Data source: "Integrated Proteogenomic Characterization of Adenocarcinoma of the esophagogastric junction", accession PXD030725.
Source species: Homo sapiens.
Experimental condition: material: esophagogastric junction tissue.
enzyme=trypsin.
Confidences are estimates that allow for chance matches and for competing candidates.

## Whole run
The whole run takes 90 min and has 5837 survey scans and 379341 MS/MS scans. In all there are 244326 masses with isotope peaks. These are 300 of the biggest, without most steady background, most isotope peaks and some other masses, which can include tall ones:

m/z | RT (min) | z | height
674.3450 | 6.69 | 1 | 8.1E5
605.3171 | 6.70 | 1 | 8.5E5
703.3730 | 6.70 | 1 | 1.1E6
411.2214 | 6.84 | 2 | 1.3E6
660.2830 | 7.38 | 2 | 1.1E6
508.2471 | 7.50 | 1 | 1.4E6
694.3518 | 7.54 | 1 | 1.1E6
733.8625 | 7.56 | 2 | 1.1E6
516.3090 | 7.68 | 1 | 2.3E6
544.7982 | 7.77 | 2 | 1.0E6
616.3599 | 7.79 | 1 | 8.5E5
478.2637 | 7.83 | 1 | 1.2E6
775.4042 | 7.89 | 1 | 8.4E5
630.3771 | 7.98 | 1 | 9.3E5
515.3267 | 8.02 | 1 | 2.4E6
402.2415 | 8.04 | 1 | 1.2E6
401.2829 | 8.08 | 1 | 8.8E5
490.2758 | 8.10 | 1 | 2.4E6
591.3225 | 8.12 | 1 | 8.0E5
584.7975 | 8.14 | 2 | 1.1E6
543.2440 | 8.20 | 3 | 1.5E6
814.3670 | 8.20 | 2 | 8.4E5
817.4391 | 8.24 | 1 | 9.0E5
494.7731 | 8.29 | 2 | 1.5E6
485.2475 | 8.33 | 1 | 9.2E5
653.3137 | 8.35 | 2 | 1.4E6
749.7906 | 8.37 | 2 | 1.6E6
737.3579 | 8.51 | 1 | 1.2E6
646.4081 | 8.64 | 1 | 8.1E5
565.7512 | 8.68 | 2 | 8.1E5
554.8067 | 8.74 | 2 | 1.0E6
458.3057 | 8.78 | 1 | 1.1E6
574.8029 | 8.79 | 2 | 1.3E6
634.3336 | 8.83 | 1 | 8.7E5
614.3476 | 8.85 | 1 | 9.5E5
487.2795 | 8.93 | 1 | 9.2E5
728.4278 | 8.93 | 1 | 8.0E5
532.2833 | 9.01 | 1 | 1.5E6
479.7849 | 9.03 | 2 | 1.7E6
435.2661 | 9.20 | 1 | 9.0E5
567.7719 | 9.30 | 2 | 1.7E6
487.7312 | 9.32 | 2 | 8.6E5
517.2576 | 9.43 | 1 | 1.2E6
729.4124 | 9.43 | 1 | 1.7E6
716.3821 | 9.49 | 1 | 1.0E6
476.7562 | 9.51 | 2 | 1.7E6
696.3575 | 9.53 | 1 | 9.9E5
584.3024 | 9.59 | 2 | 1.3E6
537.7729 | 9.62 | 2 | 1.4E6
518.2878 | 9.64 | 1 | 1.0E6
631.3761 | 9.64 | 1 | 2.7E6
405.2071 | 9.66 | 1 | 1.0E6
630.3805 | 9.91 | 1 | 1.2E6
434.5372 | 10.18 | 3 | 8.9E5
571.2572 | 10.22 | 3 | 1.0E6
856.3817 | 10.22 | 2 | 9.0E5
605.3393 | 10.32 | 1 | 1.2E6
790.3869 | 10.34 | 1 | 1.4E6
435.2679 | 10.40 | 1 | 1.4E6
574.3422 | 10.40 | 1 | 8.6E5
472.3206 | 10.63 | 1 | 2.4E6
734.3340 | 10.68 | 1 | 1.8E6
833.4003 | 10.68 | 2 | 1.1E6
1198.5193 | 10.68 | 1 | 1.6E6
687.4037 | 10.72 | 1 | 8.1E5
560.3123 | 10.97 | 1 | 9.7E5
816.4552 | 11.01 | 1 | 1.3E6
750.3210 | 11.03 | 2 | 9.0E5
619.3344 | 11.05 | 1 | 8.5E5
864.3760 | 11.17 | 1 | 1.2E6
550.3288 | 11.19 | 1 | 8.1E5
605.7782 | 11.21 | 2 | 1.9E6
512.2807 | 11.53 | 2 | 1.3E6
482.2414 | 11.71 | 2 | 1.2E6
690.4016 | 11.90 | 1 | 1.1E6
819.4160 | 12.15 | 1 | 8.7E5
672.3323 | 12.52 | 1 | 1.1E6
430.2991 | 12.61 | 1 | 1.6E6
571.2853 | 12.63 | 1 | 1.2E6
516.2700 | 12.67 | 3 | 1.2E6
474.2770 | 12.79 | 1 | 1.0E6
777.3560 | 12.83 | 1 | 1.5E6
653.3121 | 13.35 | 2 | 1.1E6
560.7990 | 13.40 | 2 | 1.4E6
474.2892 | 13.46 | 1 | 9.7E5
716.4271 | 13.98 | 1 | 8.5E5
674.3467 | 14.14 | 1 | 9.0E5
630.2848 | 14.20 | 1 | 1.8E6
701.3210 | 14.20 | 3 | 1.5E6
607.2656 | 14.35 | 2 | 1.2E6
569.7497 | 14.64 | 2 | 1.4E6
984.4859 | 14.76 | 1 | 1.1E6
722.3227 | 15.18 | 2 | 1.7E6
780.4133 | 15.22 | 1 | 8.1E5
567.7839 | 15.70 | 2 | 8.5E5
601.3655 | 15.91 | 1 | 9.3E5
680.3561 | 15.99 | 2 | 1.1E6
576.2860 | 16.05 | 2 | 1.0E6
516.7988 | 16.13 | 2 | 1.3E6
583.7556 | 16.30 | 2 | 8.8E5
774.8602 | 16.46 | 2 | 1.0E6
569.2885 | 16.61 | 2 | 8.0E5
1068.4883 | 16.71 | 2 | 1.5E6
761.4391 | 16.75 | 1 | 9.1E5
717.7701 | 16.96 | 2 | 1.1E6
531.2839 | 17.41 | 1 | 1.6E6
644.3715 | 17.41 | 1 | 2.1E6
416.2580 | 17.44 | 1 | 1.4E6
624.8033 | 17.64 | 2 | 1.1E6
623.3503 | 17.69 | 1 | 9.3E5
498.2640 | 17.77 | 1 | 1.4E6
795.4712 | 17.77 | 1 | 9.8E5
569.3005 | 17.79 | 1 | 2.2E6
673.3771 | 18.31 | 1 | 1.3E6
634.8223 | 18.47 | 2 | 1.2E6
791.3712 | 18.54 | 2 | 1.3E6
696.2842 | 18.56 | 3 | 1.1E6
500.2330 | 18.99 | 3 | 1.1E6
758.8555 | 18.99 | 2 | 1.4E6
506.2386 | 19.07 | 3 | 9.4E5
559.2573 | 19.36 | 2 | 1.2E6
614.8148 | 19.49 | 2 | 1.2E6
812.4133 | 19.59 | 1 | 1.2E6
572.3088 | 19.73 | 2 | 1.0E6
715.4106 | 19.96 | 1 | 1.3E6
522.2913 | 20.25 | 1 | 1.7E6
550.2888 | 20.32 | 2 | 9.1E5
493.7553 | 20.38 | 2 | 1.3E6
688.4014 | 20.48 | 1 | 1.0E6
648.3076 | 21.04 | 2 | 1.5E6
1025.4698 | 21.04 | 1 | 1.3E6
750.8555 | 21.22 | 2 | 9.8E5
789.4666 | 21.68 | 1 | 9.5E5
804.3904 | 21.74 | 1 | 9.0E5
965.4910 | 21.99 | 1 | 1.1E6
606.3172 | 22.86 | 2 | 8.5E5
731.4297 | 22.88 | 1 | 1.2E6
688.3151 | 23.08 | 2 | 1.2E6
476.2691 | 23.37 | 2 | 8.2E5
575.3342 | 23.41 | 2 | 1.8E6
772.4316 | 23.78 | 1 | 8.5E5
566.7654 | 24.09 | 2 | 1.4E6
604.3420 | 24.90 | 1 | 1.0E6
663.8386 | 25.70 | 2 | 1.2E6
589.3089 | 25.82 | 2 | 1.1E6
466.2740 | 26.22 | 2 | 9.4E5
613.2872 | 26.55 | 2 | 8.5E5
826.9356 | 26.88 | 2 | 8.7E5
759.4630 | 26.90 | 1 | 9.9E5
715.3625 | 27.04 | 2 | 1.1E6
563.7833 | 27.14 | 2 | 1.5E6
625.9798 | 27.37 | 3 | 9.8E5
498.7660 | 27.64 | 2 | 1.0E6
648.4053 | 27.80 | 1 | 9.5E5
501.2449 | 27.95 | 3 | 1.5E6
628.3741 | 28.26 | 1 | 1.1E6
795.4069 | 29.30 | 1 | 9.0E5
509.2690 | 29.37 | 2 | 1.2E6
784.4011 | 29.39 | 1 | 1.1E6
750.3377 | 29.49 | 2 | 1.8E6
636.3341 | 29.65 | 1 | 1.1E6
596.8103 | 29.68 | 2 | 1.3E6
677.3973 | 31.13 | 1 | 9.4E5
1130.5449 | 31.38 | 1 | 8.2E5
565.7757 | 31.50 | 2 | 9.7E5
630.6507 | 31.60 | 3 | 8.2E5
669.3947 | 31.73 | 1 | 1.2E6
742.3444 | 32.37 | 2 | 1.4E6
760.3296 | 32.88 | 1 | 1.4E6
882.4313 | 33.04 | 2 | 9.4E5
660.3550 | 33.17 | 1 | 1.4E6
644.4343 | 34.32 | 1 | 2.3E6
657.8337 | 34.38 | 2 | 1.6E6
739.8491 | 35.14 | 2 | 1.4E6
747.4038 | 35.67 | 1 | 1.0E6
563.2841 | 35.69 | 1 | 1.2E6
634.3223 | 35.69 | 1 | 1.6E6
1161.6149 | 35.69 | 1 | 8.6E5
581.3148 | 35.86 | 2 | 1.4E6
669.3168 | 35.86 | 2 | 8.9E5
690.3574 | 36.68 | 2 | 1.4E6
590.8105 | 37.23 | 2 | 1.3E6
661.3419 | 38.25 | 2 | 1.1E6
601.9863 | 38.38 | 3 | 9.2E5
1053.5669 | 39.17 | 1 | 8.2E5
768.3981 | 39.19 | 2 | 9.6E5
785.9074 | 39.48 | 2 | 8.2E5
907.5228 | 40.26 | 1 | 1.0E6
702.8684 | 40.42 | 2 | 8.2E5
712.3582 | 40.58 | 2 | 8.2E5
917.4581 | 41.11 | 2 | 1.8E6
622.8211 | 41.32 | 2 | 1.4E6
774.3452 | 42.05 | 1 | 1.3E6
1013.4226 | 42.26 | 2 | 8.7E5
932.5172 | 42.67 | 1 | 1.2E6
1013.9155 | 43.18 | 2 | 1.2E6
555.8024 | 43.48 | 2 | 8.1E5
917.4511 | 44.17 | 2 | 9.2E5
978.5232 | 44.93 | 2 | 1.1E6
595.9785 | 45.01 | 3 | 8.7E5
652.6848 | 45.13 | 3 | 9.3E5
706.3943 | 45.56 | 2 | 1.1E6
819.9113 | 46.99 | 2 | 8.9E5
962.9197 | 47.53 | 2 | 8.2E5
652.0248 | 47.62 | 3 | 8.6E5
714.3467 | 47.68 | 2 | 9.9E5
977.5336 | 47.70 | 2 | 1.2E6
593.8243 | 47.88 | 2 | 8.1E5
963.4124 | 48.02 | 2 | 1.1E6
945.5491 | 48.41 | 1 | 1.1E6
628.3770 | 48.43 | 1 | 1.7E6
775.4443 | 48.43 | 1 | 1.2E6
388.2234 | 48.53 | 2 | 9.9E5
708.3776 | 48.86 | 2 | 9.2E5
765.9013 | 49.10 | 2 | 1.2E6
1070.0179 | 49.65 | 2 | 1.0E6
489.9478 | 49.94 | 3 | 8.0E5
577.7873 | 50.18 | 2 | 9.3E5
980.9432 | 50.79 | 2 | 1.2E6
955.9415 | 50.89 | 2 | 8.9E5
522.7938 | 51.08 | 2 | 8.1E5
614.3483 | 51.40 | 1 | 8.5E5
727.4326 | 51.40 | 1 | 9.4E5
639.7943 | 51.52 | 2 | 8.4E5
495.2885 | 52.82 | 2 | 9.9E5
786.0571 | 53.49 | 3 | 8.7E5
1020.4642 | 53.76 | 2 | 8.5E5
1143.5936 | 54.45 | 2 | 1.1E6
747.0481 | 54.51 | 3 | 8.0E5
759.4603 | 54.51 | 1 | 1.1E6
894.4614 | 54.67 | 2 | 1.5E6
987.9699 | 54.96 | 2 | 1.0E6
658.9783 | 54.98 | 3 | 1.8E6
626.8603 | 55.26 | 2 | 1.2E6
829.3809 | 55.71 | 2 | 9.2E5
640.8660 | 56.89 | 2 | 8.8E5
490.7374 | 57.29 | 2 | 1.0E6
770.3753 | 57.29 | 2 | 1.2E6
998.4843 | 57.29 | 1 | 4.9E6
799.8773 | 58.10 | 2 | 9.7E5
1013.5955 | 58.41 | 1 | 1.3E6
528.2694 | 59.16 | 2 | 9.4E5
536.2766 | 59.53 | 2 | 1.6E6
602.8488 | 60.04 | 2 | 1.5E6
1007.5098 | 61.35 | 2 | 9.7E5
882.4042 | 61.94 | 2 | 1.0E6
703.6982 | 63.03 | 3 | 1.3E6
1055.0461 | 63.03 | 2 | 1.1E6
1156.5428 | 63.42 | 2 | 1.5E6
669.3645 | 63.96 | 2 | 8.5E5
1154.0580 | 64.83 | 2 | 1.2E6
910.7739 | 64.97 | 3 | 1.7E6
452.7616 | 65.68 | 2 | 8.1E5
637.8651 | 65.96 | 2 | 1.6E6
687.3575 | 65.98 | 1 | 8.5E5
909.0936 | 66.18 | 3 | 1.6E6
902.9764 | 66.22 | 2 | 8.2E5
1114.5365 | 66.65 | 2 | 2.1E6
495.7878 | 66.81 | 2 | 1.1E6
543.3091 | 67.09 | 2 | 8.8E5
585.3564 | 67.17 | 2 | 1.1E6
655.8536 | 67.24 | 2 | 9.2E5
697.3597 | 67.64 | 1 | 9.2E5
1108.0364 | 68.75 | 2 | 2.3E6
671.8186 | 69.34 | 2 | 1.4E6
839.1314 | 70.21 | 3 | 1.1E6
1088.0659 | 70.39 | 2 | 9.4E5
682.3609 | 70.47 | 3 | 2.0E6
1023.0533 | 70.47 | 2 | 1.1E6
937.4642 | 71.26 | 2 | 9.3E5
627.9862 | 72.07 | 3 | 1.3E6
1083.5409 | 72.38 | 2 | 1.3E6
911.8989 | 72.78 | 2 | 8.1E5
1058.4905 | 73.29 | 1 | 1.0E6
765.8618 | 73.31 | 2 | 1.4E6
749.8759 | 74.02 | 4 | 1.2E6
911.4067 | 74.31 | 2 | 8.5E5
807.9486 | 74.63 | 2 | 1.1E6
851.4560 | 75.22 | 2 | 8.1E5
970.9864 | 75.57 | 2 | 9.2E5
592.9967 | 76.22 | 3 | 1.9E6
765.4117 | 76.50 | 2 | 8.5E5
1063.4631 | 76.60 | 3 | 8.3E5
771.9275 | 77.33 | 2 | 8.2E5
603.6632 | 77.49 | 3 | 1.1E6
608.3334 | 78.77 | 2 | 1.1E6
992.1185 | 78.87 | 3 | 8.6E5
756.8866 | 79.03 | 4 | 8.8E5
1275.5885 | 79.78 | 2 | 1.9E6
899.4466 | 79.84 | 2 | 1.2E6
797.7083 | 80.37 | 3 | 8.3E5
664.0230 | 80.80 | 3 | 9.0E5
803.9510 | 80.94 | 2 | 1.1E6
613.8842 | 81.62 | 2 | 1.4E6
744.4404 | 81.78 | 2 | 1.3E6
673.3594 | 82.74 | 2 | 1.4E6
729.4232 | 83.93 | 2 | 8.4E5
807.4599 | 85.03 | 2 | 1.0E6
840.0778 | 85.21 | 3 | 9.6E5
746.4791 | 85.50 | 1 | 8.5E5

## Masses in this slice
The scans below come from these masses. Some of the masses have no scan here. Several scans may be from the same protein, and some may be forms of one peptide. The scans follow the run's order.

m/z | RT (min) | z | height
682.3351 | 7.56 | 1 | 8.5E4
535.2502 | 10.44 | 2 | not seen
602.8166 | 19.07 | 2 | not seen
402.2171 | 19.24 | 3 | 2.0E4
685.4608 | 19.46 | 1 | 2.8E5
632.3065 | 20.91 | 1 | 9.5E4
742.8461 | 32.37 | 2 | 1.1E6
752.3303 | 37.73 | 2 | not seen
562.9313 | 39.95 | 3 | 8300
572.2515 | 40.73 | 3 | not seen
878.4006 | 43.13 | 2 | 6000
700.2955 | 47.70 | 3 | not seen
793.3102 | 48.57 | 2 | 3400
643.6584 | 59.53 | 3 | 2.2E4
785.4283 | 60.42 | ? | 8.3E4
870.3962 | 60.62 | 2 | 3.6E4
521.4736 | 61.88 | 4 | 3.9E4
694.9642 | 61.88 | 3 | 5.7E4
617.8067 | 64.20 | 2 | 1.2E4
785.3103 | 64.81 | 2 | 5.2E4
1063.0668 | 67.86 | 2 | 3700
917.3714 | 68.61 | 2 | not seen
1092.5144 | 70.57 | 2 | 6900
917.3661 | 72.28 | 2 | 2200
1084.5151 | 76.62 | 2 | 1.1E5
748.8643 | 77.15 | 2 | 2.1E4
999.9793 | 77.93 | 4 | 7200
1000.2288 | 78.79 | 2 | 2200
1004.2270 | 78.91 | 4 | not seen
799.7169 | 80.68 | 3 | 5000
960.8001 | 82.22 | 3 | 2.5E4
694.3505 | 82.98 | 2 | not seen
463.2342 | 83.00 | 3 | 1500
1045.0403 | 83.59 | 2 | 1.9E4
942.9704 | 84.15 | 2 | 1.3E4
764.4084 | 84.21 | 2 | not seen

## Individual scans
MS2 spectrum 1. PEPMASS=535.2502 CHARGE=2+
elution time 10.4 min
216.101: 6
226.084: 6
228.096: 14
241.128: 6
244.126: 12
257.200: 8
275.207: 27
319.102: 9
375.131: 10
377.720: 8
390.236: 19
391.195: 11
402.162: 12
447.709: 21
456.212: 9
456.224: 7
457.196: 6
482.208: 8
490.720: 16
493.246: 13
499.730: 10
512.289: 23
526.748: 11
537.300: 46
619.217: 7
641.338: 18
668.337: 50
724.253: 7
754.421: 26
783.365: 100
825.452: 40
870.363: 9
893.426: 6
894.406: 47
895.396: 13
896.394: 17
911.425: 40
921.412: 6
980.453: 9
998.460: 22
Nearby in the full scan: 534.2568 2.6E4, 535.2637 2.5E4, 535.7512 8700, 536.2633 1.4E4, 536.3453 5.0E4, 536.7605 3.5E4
Peptide call: ASQDMFDKK
How sure: 0.99
Peak labels:
275.207 y2
390.236 y3
537.300 y4
668.337 y5
783.365 y6
911.425 y7
456.224 y7²⁺
998.460 y8
499.730 y8²⁺
402.162 b4
893.426 y7-H2O
894.406 y7-NH3
447.709 y7-NH3²⁺
980.453 y8-H2O
490.720 y8-H2O²⁺
526.748 prec-NH3²⁺
244.126 int(DK)
375.131 int(QDM)
391.195 int(FDK)

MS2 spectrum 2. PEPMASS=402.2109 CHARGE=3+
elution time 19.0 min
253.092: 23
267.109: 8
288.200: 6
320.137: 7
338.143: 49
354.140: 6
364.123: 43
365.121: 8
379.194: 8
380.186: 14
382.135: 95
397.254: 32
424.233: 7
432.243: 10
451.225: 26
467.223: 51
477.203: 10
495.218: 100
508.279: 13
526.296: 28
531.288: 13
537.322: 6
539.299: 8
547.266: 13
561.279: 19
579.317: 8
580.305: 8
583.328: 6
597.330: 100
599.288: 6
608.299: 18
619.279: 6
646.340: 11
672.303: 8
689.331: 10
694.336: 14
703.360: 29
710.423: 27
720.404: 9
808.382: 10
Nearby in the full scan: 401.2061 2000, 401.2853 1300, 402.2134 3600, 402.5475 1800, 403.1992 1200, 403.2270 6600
Peptide call: HDELLAEHIK
How sure: 0.99
Peak labels:
397.254 y3
526.296 y4
597.330 y5
710.423 y6
253.092 b2
382.135 b3
495.218 b4
608.299 b5
808.382 b7
508.279 y4-H2O
579.317 y5-H2O
580.305 y5-NH3
364.123 b3-H2O
477.203 b4-H2O
354.140 a3
467.223 a4
267.109 int(EH)
320.137 int(AEH-H2O)
338.143 int(AEH)
451.225 int(LAEH)

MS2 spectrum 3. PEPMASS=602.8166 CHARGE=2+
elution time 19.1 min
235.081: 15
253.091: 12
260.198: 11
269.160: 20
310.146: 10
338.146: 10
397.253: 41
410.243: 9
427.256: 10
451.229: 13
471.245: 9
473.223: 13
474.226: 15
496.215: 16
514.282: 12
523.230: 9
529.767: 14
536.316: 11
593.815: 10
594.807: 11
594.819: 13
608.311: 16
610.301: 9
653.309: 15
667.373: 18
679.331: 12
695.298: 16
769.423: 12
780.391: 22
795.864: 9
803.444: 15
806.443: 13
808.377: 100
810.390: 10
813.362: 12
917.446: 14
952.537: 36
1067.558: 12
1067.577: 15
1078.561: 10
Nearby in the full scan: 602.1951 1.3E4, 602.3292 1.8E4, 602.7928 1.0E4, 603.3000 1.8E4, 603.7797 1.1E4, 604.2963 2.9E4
The same neutral mass as scan 2, in a different charge state and at about the same time. Shared peaks include scan 2's b2, b5, b7 and y3.
Peptide call: HDELLAEHIK
How sure: 0.99
Peak labels:
260.198 y2
397.253 y3
952.537 y8
1067.577 y9
253.091 b2
608.311 b5
679.331 b6
808.377 b7
473.223 b8²⁺
529.767 b9²⁺
235.081 b2-H2O
593.815 prec-H2O²⁺
338.146 int(AEH)
427.256 int(ELLA)
451.229 int(LAEH)
471.245 int(DELL)

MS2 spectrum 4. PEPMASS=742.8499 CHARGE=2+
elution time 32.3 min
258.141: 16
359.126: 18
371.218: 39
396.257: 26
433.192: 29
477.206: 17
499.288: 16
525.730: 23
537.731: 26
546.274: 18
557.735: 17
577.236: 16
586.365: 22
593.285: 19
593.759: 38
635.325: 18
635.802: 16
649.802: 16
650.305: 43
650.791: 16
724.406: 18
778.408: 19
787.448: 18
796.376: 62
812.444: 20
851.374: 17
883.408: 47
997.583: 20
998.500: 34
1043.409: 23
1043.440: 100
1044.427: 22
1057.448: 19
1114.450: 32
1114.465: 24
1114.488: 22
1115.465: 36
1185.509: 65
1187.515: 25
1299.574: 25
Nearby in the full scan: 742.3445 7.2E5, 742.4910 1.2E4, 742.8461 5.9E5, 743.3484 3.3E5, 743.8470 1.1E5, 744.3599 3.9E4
Peptide call: SVLAAC[Carbamidomethyl]SSYFHSR
How sure: 0.99
Peak labels:
546.274 y4
796.376 y6
883.408 y7
1043.440 y8
1114.465 y9
557.735 y9²⁺
1185.509 y10
649.802 y11²⁺

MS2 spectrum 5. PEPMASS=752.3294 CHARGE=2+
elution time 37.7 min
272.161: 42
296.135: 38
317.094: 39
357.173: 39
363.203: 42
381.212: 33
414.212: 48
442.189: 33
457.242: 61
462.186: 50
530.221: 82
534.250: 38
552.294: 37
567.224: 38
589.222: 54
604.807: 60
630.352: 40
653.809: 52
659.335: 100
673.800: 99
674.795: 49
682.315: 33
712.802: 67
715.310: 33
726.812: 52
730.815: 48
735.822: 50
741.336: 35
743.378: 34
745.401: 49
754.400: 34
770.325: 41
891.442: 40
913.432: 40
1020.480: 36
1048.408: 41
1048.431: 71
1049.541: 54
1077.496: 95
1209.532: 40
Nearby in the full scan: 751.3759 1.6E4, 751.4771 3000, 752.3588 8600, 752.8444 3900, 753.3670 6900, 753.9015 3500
Peptide call: no peptide assigned

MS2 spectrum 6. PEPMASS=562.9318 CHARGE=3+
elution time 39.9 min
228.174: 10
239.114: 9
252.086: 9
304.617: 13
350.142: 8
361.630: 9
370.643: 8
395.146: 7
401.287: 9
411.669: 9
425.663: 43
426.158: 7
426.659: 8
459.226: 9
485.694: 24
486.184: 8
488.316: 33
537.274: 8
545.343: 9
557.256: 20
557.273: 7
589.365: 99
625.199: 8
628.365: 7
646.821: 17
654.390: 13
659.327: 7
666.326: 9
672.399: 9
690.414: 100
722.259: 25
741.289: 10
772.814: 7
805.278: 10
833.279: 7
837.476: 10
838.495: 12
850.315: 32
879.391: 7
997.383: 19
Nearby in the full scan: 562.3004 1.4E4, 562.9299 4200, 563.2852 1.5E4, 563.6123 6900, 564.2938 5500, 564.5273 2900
Peptide call: PC[Carbamidomethyl]HPDDQFTTSILR
How sure: 0.99
Peak labels:
401.287 y3
488.316 y4
589.365 y5
690.414 y6
837.476 y7
646.821 y11²⁺
395.146 b3
722.259 b6
361.630 b6²⁺
850.315 b7
425.663 b7²⁺
997.383 b8
672.399 y6-H2O
833.279 b7-NH3
557.256 prec-NH3³⁺

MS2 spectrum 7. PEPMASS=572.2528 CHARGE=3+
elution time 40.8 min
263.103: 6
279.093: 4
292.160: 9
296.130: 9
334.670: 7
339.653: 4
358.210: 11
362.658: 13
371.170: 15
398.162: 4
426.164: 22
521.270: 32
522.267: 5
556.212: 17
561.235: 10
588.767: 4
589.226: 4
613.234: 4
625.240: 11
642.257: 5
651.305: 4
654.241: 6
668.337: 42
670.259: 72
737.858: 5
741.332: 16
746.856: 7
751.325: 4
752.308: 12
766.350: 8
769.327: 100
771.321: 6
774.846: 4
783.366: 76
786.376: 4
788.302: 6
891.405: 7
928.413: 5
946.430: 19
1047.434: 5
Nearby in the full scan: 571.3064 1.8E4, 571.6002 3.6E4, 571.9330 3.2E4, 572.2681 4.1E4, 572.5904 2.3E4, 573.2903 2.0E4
Peptide call: GTHMENVYDFYKPN
How sure: 0.99
Peak labels:
358.210 y3
521.270 y4
668.337 y5
334.670 y5²⁺
783.366 y6
946.430 y7
296.130 b3
556.212 b5
670.259 b6
769.327 b7
1047.434 b9
651.305 y5-NH3
766.350 y6-NH3
928.413 y7-H2O
751.325 b7-H2O
752.308 b7-NH3
589.226 b10-NH3²⁺
741.332 a7
263.103 int(DF)
426.164 int(YDF)

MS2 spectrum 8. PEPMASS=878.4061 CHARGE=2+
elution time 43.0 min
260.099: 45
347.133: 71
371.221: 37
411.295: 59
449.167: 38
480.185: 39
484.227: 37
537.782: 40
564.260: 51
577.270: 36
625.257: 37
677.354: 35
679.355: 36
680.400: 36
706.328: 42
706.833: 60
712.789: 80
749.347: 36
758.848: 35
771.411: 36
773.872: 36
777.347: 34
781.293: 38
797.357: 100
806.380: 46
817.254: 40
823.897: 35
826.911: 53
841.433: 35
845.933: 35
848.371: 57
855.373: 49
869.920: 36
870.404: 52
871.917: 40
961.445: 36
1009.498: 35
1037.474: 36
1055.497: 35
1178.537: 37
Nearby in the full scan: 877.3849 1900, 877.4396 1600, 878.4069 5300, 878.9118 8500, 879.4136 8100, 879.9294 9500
Peptide call: C[Carbamidomethyl]VSPEEFTEIM[Oxidation]NQR
How sure: 0.60
Peak labels:
564.260 y4
806.380 y6
347.133 b3
1037.474 y8-NH3

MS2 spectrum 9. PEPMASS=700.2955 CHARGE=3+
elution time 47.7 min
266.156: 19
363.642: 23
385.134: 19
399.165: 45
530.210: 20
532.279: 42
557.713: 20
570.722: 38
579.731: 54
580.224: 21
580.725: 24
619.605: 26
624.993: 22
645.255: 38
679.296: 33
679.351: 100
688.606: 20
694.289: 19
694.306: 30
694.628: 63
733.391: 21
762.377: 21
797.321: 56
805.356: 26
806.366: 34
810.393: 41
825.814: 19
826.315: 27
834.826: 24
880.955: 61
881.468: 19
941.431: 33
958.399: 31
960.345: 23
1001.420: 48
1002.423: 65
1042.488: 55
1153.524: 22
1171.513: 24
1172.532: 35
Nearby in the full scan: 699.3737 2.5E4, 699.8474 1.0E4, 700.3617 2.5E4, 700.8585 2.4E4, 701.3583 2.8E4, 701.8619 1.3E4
Peptide call: PSQM[Oxidation]EHAMETMMFTFHK
How sure: 0.99
Peak labels:
532.279 y4
679.351 y5
810.393 y6
941.431 y7
1042.488 y8
1171.513 y9
1001.420 y16²⁺
363.642 b6²⁺
797.321 b7
399.165 b7²⁺
579.731 b10²⁺
645.255 b11²⁺
834.826 b14²⁺
1153.524 y9-H2O
570.722 b10-H2O²⁺
825.814 b14-H2O²⁺
826.315 b14-NH3²⁺
694.289 prec-H2O³⁺
694.628 prec-NH3³⁺

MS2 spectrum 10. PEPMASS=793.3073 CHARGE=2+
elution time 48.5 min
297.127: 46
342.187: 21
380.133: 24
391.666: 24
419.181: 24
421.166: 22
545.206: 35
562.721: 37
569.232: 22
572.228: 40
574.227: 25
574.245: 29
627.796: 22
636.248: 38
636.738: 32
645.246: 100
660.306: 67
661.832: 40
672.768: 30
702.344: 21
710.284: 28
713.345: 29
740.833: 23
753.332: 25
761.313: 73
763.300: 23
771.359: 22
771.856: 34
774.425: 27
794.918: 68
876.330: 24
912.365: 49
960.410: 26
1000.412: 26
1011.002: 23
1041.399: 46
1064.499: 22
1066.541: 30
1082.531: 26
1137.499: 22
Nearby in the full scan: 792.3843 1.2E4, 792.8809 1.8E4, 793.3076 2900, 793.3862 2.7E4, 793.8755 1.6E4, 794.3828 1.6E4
Peptide call: PSQMEHAMETM[Oxidation]MF
How sure: 0.35
Peak labels:
297.127 y2
545.206 y4
876.330 y7
710.284 b6
912.365 b8
1041.399 b9
645.246 b11²⁺
763.300 b7-H2O
562.721 b10-H2O²⁺
636.248 b11-H2O²⁺
636.738 b11-NH3²⁺

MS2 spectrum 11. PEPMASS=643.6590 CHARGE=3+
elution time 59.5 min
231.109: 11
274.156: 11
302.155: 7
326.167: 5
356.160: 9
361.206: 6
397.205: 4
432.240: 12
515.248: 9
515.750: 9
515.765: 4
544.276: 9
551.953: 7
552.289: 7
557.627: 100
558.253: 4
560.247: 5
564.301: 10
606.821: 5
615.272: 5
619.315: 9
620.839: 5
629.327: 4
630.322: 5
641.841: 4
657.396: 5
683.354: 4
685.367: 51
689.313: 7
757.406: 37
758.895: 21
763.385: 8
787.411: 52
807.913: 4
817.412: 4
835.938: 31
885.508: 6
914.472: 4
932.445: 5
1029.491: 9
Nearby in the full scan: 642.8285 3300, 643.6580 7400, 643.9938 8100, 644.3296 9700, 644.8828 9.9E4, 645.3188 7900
Peptide call: [Glu->pyro-Glu]-EFPGFLENQKDPLAVDK
How sure: 0.70
Peak labels:
361.206 y3
432.240 y4
757.406 y7
885.508 y8
564.301 y10²⁺
685.367 y12²⁺
758.895 y13²⁺
787.411 y14²⁺
835.938 y15²⁺
557.627 y15³⁺
356.160 b3
560.247 b5
231.109 a2
326.167 int(DPL)
397.205 int(DPLA)
544.276 int(PGFLE)

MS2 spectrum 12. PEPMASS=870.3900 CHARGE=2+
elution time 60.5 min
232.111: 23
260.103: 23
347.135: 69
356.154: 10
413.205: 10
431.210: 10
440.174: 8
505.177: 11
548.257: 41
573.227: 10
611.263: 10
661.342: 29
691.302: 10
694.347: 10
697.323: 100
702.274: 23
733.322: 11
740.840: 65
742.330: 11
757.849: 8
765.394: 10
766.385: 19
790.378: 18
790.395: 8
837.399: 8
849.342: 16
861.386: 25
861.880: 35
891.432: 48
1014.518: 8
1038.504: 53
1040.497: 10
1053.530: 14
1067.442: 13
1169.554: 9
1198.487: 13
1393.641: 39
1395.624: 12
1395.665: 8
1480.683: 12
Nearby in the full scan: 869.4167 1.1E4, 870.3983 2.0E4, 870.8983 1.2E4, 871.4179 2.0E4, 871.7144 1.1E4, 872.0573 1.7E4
Peptide call: C[Carbamidomethyl]VSPEEFTEIMNQR
How sure: 0.99
Peak labels:
548.257 y4
661.342 y5
790.395 y6
891.432 y7
1038.504 y8
1393.641 y11
697.323 y11²⁺
1480.683 y12
740.840 y12²⁺
790.378 y13²⁺
260.103 b2
347.135 b3
573.227 b5
702.274 b6
849.342 b7
232.111 a2
861.386 prec-H2O²⁺
861.880 prec-NH3²⁺

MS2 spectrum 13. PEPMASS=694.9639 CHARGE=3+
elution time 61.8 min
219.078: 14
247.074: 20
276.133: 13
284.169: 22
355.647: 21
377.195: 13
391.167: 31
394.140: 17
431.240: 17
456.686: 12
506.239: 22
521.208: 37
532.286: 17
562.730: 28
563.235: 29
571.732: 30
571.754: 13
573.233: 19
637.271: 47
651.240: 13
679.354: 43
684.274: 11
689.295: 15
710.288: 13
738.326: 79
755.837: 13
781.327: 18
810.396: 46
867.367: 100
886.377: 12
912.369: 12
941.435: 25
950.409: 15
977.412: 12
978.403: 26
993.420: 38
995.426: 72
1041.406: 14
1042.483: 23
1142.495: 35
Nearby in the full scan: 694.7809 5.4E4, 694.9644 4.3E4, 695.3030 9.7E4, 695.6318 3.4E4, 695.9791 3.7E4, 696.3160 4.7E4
Relative to scan 9, the neutral mass is about 15.99 Da lighter. Shared peaks include that scan's y4, y5, y6, y7 and y8. Shifted by that mass, divided by the ion's charge: scan 9's b6²⁺ to 355.647, b7 to 781.327, b7²⁺ to 391.167, b10²⁺ to 571.732, y16²⁺ to 993.420.
Peptide call: PSQMEHAMETMMFTFHK
How sure: 0.99
Peak labels:
284.169 y2
431.240 y3
532.286 y4
679.354 y5
810.396 y6
941.435 y7
1042.483 y8
755.837 y12²⁺
993.420 y16²⁺
573.233 b5
710.288 b6
355.647 b6²⁺
781.327 b7
391.167 b7²⁺
912.369 b8
456.686 b8²⁺
1041.406 b9
521.208 b9²⁺
571.732 b10²⁺
562.730 b10-H2O²⁺
689.295 prec-NH3³⁺
563.235 b10-H2O²⁺+i

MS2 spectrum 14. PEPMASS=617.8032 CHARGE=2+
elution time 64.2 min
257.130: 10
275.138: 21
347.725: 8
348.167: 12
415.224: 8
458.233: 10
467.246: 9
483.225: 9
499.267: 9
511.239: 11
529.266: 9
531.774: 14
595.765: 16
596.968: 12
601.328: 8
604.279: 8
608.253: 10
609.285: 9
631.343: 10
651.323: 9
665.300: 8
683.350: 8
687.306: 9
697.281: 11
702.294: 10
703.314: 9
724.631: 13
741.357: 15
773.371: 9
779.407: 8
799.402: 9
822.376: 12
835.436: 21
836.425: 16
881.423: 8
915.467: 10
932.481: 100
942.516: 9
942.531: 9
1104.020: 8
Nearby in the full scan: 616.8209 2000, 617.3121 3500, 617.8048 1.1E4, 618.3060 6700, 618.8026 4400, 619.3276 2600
Peptide call: [Delta:H(2)C(2)]-EFPGFLENQK
How sure: 0.40
Peak labels:
631.343 y5
835.436 y7
932.481 y8
604.279 b5
915.467 y8-NH3
458.233 y8-NH3²⁺
531.774 y9-NH3²⁺
275.138 a2
609.285 prec-NH3²⁺

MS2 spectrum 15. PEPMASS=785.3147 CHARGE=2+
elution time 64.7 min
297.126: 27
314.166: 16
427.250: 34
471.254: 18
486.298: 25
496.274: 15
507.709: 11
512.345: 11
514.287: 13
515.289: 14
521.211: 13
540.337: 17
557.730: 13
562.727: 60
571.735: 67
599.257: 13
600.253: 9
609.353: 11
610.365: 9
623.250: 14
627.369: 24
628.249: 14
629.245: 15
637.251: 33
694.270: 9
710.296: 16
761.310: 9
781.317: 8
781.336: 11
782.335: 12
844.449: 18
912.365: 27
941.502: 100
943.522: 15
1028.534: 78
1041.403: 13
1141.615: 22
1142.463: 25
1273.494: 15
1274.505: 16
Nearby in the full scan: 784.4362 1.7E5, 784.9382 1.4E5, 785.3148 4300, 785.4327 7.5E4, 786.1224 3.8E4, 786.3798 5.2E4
Relative to scan 13, the neutral mass is about 513.26 Da lighter. The peaks in common include scan 13's b6, b7, b8, b9, b9²⁺ and b10²⁺.
Peptide call: PSQMEHAMETMMF
How sure: 0.99
Peak labels:
297.126 y2
629.245 y10²⁺
710.296 b6
781.336 b7
912.365 b8
1041.403 b9
521.211 b9²⁺
1142.463 b10
571.735 b10²⁺
1273.494 b11
637.251 b11²⁺
562.727 b10-H2O²⁺
628.249 b11-H2O²⁺
694.270 b12-NH3²⁺
1274.505 b11+i

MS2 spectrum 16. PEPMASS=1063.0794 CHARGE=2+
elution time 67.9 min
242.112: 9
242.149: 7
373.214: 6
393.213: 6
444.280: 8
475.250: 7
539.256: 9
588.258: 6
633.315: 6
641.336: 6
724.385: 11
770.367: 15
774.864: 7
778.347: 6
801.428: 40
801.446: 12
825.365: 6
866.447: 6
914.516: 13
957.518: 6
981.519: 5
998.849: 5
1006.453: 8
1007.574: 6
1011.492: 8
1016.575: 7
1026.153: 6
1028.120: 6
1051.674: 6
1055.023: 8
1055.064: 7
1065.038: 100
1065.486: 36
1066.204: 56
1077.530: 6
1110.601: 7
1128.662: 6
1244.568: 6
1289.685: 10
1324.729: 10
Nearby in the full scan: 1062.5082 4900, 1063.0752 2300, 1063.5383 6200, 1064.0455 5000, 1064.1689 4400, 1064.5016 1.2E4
Peptide call: IVGQADGELNITLPEEVTVK
How sure: 0.90
Peak labels:
801.428 y7
914.516 y8
1128.662 y10
641.336 b7
770.367 b8
1324.729 b13

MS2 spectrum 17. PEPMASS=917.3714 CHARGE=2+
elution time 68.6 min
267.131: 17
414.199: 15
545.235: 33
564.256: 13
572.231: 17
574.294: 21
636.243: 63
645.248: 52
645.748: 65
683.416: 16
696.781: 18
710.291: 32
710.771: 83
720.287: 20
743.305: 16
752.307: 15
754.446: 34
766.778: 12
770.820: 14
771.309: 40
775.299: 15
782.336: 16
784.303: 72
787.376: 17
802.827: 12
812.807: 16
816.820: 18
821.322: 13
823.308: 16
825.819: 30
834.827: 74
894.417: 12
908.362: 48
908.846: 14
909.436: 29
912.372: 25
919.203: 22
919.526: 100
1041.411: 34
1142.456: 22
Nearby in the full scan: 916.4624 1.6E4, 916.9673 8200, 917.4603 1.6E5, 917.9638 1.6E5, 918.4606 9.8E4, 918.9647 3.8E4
Relative to scan 13, this peptide measures about 249.14 Da lighter. Shared peaks include scan 13's b6, b8 and b9.
Peptide call: PSQMEHAMETM[Oxidation]MFTF
How sure: 0.90
Other contenders: PSQMEHAMETMM[Oxidation]FTF (prob. 0.10)
Too few site-determining ions to place the modification firmly.
Peak labels, assuming the first:
267.131 y2
414.199 y3
545.235 y4
710.291 b6
912.372 b8
1041.411 b9
1142.456 b10
645.248 b11²⁺
710.771 b12²⁺
784.303 b13²⁺
834.827 b14²⁺
816.820 y13-NH3²⁺
636.243 b11-H2O²⁺
775.299 b13-H2O²⁺
825.819 b14-H2O²⁺
908.362 prec-H2O²⁺
908.846 prec-NH3²⁺
645.748 b11²⁺+i

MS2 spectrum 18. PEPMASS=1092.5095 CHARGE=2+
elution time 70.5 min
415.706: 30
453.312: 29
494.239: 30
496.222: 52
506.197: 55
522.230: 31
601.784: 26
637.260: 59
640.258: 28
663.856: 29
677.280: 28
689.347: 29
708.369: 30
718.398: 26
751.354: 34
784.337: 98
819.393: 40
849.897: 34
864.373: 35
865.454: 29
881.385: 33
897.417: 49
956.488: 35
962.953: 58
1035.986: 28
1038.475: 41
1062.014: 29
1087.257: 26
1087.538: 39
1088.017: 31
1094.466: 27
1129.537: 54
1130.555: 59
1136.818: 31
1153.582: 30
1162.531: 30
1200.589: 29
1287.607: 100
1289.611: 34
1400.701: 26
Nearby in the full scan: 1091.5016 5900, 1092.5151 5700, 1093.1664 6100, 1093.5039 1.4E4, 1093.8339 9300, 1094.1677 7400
Peptide call: LM[Oxidation]FNDFLSASSDTQTSLYK
How sure: 0.90
Peak labels:
1129.537 y10
1200.589 y11
1287.607 y12
1400.701 y13
1035.986 y18²⁺
522.230 b4
637.260 b5
784.337 b6
897.417 b7
1038.475 b9-NH3

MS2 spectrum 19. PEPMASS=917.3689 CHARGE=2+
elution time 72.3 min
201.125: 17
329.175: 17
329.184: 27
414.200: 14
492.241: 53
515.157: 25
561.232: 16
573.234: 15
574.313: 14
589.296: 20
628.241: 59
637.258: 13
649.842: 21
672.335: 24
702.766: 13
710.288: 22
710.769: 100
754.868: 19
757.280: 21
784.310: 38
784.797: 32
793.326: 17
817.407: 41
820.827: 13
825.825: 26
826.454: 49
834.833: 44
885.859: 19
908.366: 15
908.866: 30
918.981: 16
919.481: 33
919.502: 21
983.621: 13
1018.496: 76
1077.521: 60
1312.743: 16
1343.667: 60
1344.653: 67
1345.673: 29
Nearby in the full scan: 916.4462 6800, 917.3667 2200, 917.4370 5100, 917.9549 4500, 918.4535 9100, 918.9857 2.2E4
Same precursor as scan 17, but 4 min later. A modification may sit on another residue here, which would move the fragments between the two sites. The peaks in common include that scan's b6, b12²⁺, b13²⁺, b14²⁺ and y3.
Peptide call: PSQMEHAMETMM[Oxidation]FTF
How sure: 0.90
Other contenders: PSQMEHAMETM[Oxidation]MFTF (prob. 0.05)
Too few site-determining ions to place the modification firmly.
Peak labels, assuming the first:
414.200 y3
561.232 y4
793.326 y6
573.234 b5
710.288 b6
637.258 b11²⁺
710.769 b12²⁺
784.310 b13²⁺
834.833 b14²⁺
628.241 b11-H2O²⁺
825.825 b14-H2O²⁺
908.366 prec-H2O²⁺
908.866 prec-NH3²⁺

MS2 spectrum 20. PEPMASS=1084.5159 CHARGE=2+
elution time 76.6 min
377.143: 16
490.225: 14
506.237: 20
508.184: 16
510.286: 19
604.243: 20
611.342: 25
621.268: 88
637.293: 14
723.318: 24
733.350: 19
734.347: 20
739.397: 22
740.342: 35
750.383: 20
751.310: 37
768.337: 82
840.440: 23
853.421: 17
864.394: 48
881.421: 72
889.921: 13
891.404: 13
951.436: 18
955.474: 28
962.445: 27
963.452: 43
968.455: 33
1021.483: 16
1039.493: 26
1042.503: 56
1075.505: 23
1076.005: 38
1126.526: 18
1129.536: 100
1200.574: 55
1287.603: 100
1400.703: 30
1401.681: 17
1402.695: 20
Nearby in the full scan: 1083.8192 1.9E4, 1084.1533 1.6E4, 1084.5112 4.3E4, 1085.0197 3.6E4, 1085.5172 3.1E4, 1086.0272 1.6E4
Compared with scan 18, the neutral mass is about 15.99 Da lighter. The peaks in common include scan 18's y10, y11, y12 and y13. Moved by the same mass: scan 18's b4 to 506.237, b5 to 621.268, b6 to 768.337, b7 to 881.421.
Peptide call: LMFNDFLSASSDTQTSLYK
How sure: 0.99
Peak labels:
510.286 y4
611.342 y5
739.397 y6
840.440 y7
955.474 y8
1042.503 y9
1129.536 y10
1200.574 y11
1287.603 y12
1400.703 y13
962.445 y17²⁺
506.237 b4
621.268 b5
768.337 b6
881.421 b7
968.455 b8
1039.493 b9
1126.526 b10
604.243 b5-NH3
751.310 b6-NH3
864.394 b7-NH3
951.436 b8-NH3
1021.483 b9-H2O
740.342 a6
853.421 a7
1075.505 prec-H2O²⁺
1076.005 prec-NH3²⁺
377.143 int(FND)
490.225 int(NDFL)
508.184 int(MFND)

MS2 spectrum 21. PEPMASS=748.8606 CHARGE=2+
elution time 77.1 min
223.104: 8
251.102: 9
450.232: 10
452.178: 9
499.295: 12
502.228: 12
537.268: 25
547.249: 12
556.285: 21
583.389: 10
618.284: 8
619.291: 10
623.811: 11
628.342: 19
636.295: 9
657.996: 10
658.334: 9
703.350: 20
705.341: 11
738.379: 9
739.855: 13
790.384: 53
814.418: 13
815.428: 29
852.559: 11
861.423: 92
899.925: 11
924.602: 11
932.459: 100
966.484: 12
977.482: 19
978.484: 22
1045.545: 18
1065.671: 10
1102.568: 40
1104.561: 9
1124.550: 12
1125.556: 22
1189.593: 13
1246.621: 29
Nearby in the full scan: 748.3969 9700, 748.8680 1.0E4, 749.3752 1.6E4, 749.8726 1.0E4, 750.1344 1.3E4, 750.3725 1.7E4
Peptide call: SYGSGLAASFFSFR
How sure: 0.99
Peak labels:
556.285 y4
703.350 y5
790.384 y6
861.423 y7
932.459 y8
1045.545 y9
1102.568 y10
1189.593 y11
1246.621 y12
623.811 y12²⁺
705.341 y13²⁺
251.102 b2
452.178 b5
636.295 b7
547.249 b6-H2O
618.284 b7-H2O
223.104 a2
739.855 prec-H2O²⁺

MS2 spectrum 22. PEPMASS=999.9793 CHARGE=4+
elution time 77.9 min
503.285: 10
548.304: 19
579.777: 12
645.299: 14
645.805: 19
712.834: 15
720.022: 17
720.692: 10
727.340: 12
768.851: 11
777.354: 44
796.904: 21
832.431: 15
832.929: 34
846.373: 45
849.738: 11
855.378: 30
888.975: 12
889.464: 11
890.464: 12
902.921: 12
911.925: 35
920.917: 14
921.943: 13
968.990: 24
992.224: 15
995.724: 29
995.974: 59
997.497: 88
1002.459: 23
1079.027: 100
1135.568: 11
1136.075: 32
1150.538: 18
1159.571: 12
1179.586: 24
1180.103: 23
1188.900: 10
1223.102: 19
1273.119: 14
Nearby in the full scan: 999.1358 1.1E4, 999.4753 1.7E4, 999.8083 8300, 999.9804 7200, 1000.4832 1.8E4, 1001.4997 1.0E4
Peptide call: ASLYLSTHNGNMYTSSLYGC[Carbamidomethyl]LASLLSHHSAQELAGSR
How sure: 0.90
Peak labels:
503.285 y5
796.904 y15²⁺
832.431 y16²⁺
888.975 y17²⁺
968.990 y18²⁺
997.497 y19²⁺
1079.027 y20²⁺
1135.568 y21²⁺
1273.119 y24²⁺
1150.538 y32³⁺
548.304 b5
579.777 b11²⁺
645.299 b12²⁺
777.354 b14²⁺
920.917 b17²⁺
1002.459 b18²⁺
768.851 b14-NH3²⁺
855.378 b16-H2O²⁺
911.925 b17-H2O²⁺
995.724 prec-NH3⁴⁺
645.805 b12²⁺+i
995.974 prec-NH3⁴⁺+i

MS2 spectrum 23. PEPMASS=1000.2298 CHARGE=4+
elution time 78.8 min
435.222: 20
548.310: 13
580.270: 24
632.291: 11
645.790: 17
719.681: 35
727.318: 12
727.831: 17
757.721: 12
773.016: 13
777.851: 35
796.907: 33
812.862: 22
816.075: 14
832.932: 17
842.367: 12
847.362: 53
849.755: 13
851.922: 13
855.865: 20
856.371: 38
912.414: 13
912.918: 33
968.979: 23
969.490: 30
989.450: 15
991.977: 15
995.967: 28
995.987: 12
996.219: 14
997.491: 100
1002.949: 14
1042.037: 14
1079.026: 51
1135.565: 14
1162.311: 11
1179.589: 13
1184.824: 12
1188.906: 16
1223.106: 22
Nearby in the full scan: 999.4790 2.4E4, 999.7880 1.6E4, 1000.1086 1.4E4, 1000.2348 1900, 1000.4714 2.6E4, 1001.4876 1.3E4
Relative to scan 22, the neutral mass is about 1.00 Da heavier. Recurring here: scan 22's b5, y15²⁺, y18²⁺, y19²⁺, y20²⁺ and y21²⁺. Moved by the same mass, divided by the ion's charge: scan 22's b11²⁺ to 580.270, b12²⁺ to 645.790, b14²⁺ to 777.851, b18²⁺ to 1002.949.
Peptide call: ASLYLSTHN[Deamidated]GNMYTSSLYGC[Carbamidomethyl]LASLLSHHSAQELAGSR
How sure: 0.75
Other contenders: ASLYLSTHNGN[Deamidated]MYTSSLYGC[Carbamidomethyl]LASLLSHHSAQELAGSR (prob. 0.05)
Too few site-determining ions to place the modification firmly.
Peak labels, assuming the first:
796.907 y15²⁺
968.979 y18²⁺
997.491 y19²⁺
1079.026 y20²⁺
719.681 y20³⁺
1135.565 y21²⁺
435.222 b4
548.310 b5
580.270 b11²⁺
645.790 b12²⁺
727.318 b13²⁺
777.851 b14²⁺
1002.949 b18²⁺
855.865 b16-H2O²⁺
912.414 b17-H2O²⁺
995.967 prec-NH3⁴⁺
856.371 b16-H2O²⁺+i
996.219 prec-NH3⁴⁺+i

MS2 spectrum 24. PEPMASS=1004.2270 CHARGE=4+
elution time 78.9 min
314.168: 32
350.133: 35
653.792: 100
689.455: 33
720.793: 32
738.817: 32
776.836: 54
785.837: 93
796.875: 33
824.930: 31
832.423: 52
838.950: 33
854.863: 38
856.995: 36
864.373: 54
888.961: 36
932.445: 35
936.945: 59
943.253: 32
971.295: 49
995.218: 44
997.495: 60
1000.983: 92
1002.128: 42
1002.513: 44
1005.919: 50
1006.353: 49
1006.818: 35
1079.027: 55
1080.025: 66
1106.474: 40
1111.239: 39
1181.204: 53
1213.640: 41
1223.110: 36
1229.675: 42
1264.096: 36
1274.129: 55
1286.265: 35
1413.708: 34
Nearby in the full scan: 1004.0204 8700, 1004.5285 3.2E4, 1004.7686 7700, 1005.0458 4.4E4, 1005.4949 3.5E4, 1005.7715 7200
Peptide call: ASLYLSTHN[Deamidated]GNM[Oxidation]YTSSLYGC[Carbamidomethyl]LASLLSHHSAQELAGSR
How sure: 0.35
Other contenders: ASLYLSTHNGNM[Oxidation]YTSSLYGC[Carbamidomethyl]LASLLSHHSAQELAGSR at M+1 (prob. 0.10)
Either deamidation, or the instrument picked a heavier isotope.
Peak labels, assuming the first:
832.423 y16²⁺
888.961 y17²⁺
997.495 y19²⁺
1079.027 y20²⁺
653.792 b12²⁺
785.837 b14²⁺
1264.096 y24-H2O²⁺
776.836 b14-H2O²⁺
864.373 b16-NH3²⁺
314.168 int(ELA)

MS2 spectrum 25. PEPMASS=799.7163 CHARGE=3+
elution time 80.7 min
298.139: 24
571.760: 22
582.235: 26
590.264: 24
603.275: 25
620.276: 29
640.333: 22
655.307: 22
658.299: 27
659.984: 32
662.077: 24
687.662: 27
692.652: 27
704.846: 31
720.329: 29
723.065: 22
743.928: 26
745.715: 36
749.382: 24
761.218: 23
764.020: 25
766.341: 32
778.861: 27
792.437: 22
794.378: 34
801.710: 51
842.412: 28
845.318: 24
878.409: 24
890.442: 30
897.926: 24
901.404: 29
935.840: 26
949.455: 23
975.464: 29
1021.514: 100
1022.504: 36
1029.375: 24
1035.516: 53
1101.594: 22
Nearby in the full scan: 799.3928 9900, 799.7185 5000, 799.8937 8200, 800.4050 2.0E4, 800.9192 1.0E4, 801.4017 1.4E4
Peptide call: VNFSPPGDTNSLFPGTWYLER
How sure: 0.60
Peak labels:
1021.514 y8
878.409 y15²⁺
975.464 y17²⁺

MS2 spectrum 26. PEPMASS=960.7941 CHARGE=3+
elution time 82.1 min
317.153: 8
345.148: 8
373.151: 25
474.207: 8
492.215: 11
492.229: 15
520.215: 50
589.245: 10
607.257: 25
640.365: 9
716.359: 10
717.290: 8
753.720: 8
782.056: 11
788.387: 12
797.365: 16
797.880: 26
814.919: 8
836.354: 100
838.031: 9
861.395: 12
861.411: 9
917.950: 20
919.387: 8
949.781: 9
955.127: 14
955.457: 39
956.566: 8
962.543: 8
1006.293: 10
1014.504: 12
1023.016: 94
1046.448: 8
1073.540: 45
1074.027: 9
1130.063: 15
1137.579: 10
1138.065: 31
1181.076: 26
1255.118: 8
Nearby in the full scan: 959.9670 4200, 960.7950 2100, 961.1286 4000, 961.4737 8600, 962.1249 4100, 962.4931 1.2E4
Peptide call: [Gln->pyro-Glu]-QNFFSQTPILQALQHVQASC[Carbamidomethyl]DEAHK
How sure: 0.90
Peak labels:
797.365 y14²⁺
861.411 y15²⁺
917.950 y16²⁺
1023.016 y18²⁺
1073.540 y19²⁺
1137.579 y20²⁺
1181.076 y21²⁺
373.151 b3
520.215 b4
607.257 b5
836.354 b7
1014.504 y18-NH3²⁺
589.245 b5-H2O
717.290 b6-H2O
955.127 prec-NH3³⁺
955.457 prec-NH3³⁺+i

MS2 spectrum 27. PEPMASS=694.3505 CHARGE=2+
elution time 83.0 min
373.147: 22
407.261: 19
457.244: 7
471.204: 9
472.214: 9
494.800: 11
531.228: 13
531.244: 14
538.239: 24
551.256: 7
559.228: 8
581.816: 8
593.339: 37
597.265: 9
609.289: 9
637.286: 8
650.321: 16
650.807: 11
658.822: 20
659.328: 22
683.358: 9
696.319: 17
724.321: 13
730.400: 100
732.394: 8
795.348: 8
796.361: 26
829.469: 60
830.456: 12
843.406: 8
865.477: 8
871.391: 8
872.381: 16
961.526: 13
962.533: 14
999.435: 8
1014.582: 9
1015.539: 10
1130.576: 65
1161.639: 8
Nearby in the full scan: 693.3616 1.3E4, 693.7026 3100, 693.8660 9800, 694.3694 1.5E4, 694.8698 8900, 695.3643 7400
Peptide call: AWDWVHWFLK
How sure: 0.99
Peak labels:
407.261 y3
593.339 y4
730.400 y5
829.469 y6
1015.539 y7
1130.576 y8
658.822 y9²⁺
373.147 b3
559.228 b4
795.348 b6
650.321 y9-NH3²⁺
531.228 a4
538.239 int(DWVH)
609.289 int(WVHW)
659.328 y9²⁺+i

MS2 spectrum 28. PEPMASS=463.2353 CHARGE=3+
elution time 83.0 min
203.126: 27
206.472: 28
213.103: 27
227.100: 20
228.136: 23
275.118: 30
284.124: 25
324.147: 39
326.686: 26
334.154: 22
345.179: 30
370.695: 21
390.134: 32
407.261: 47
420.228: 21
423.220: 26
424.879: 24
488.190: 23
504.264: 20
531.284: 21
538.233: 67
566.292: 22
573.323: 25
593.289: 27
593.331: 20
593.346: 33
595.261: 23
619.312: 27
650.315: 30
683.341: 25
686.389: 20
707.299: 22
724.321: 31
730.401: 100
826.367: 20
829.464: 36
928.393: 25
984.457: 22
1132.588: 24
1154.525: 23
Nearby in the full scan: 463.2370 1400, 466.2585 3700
The same neutral mass as scan 27, at another charge and at about the same time. The peaks in common include that scan's y3, y4, y5 and y6.
Peptide call: AWDWVHWFLK
How sure: 0.90
Peak labels:
407.261 y3
593.346 y4
730.401 y5
829.464 y6
650.315 y9-NH3²⁺
488.190 int(WDW)

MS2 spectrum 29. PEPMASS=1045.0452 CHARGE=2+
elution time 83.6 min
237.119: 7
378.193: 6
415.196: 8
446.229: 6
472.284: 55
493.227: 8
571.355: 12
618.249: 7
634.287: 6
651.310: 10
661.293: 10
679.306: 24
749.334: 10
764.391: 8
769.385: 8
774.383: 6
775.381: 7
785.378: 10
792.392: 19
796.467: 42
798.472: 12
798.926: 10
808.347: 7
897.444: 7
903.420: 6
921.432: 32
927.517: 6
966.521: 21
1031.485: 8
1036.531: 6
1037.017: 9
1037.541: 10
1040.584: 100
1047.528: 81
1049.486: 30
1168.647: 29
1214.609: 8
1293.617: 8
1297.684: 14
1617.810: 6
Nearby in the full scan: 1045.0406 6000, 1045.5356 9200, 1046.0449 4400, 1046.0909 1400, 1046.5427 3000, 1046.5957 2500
Peptide call: TYLDWLEQPFPGAVPSLR
How sure: 0.90
Peak labels:
472.284 y4
571.355 y5
796.467 y8
1040.584 y10
1168.647 y11
1297.684 y12
798.926 y14²⁺
493.227 b4
679.306 b5
792.392 b6
921.432 b7
1049.486 b8
1293.617 b10
1617.810 b14
661.293 b5-H2O
774.383 b6-H2O
903.420 b7-H2O
1031.485 b8-H2O
237.119 a2
651.310 a5
764.391 a6
1036.531 prec-NH3²⁺
415.196 int(LDW)

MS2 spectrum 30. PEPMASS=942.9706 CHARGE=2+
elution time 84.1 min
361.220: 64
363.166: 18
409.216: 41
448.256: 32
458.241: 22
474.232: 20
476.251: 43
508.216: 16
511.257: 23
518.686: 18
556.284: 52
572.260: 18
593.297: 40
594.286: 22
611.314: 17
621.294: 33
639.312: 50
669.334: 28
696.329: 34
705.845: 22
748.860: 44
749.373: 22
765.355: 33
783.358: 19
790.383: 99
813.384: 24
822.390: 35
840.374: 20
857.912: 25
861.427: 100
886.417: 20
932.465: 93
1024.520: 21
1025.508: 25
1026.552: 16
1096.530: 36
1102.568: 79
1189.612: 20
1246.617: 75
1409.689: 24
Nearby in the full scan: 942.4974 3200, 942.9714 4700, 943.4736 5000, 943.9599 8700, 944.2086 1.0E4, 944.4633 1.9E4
Relative to scan 21, the neutral mass is about 388.22 Da heavier. Recurring here: scan 21's y4, y6, y7, y8, y10, y11 and y12. Shifted by that mass: scan 21's b2 to 639.312 (b6 here), b7 to 1024.520 (b11 here).
Peptide call: IGAFSYGSGLAASFFSFR
How sure: 0.99
Peak labels:
409.216 y3
556.284 y4
790.383 y6
861.427 y7
932.465 y8
1102.568 y10
1189.612 y11
1246.617 y12
1409.689 y13
748.860 y14²⁺
822.390 y15²⁺
857.912 y16²⁺
886.417 y17²⁺
476.251 b5
639.312 b6
696.329 b7
783.358 b8
840.374 b9
1024.520 b11
813.384 y15-H2O²⁺
458.241 b5-H2O
621.294 b6-H2O
765.355 b8-H2O
448.256 a5
611.314 a6
363.166 int(GAFS)

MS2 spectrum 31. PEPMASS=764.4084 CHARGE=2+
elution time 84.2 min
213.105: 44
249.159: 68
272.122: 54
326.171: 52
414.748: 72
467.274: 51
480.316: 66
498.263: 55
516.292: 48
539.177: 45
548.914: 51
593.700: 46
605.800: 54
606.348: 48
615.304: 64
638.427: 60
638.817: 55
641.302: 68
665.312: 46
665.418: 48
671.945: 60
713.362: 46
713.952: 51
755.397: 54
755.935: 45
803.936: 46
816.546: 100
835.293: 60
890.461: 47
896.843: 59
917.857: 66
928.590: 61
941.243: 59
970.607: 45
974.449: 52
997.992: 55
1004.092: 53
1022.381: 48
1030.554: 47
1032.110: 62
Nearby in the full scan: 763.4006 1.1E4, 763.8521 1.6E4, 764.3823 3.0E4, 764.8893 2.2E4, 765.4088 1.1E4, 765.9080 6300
Peptide call: DGVLLC[Carbamidomethyl]QLLNNLR
How sure: 0.75
Peak labels:
516.292 y4
1030.554 y8
272.122 b3

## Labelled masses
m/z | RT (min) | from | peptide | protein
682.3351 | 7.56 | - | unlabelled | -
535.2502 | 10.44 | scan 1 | ASQDMFDKK | HMGCS2
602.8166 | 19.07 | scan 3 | HDELLAEHIK | INTS3
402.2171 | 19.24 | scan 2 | HDELLAEHIK | INTS3
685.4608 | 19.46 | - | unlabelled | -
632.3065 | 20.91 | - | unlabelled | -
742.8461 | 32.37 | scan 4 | SVLAAC[Carbamidomethyl]SSYFHSR | BACH1
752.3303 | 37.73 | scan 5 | unlabelled | -
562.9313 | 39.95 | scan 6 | PC[Carbamidomethyl]HPDDQFTTSILR | INTS3
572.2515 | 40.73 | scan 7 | GTHMENVYDFYKPN | HMGCS2
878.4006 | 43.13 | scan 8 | C[Carbamidomethyl]VSPEEFTEIM[Oxidation]NQR (uncertain) | HMGCS2, if the peptide is right
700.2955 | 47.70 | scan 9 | PSQM[Oxidation]EHAMETMMFTFHK | S100A10
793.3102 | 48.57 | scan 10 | PSQMEHAMETM[Oxidation]MF (only a guess) | S100A10, if the peptide is right
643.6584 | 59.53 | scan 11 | [Glu->pyro-Glu]-EFPGFLENQKDPLAVDK (uncertain) | S100A10, if the peptide is right
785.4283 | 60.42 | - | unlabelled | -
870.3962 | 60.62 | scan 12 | C[Carbamidomethyl]VSPEEFTEIMNQR | HMGCS2
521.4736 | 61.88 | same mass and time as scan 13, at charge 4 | PSQMEHAMETMMFTFHK | S100A10
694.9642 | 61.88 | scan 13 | PSQMEHAMETMMFTFHK | S100A10
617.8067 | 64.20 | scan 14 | [Delta:H(2)C(2)]-EFPGFLENQK (only a guess) | S100A10, if the peptide is right
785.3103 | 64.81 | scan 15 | PSQMEHAMETMMF | S100A10
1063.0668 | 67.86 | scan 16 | IVGQADGELNITLPEEVTVK | BACH1
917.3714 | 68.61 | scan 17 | PSQMEHAMETM[Oxidation]MFTF (site uncertain) | S100A10
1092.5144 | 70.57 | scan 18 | LM[Oxidation]FNDFLSASSDTQTSLYK | HMGCS2
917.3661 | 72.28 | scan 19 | PSQMEHAMETMM[Oxidation]FTF (site uncertain) | S100A10
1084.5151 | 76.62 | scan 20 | LMFNDFLSASSDTQTSLYK | HMGCS2
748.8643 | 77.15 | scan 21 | SYGSGLAASFFSFR | HMGCS2
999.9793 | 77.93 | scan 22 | ASLYLSTHNGNMYTSSLYGC[Carbamidomethyl]LASLLSHHSAQELAGSR | HMGCS2
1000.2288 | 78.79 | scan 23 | ASLYLSTHN[Deamidated]GNMYTSSLYGC[Carbamidomethyl]LASLLSHHSAQELAGSR (uncertain) | HMGCS2, if the peptide is right
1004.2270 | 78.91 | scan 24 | ASLYLSTHN[Deamidated]GNM[Oxidation]YTSSLYGC[Carbamidomethyl]LASLLSHHSAQELAGSR (only a guess) | HMGCS2, if the peptide is right
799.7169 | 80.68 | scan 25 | VNFSPPGDTNSLFPGTWYLER (uncertain) | HMGCS2, if the peptide is right
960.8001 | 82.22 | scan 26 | [Gln->pyro-Glu]-QNFFSQTPILQALQHVQASC[Carbamidomethyl]DEAHK | INTS3
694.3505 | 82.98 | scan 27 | AWDWVHWFLK | MBOAT7
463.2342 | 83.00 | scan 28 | AWDWVHWFLK | MBOAT7
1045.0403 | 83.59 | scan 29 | TYLDWLEQPFPGAVPSLR | MBOAT7
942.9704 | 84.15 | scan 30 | IGAFSYGSGLAASFFSFR | HMGCS2
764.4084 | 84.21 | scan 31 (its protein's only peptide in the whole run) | DGVLLC[Carbamidomethyl]QLLNNLR (uncertain) | VAV3, if the peptide is right (rests on one peptide)

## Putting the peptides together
- Scans 1, 7, 12, 18, 20, 21, 22 and 30: 7 peptides of Hydroxymethylglutaryl-CoA synthase, mitochondrial (HMGCS2, P54868). These scans cover residues 232-245, 315-333, 359-367, 370-424 and 454-467 of its 508 residues. Scans 8, 23, 24 and 25 may belong here too.
- Scans 2, 3, 6 and 26: 3 peptides of Integrator complex subunit 3 (INTS3, Q68E01). These scans cover residues 865-878, 884-893 and 940-964 of its 1043 residues.
- Scans 4 and 16: 2 peptides of Transcription regulator protein BACH1 (BACH1, O14867). These scans cover residues 50-82 of its 736 residues.
- Scans 9, 13, 15, 17 and 19: 3 peptides of Protein S100-A10 (S100A10, P60903). These scans cover residues 2-18 of its 97 residues. Scans 10, 11 and 14 may belong here too.
- Scans 27, 28 and 29: 2 peptides of Membrane-bound acylglycerophosphatidylinositol O-acyltransferase MBOAT7 (MBOAT7, Q96N66). These scans cover residues 172-189 and 394-403 of its 472 residues.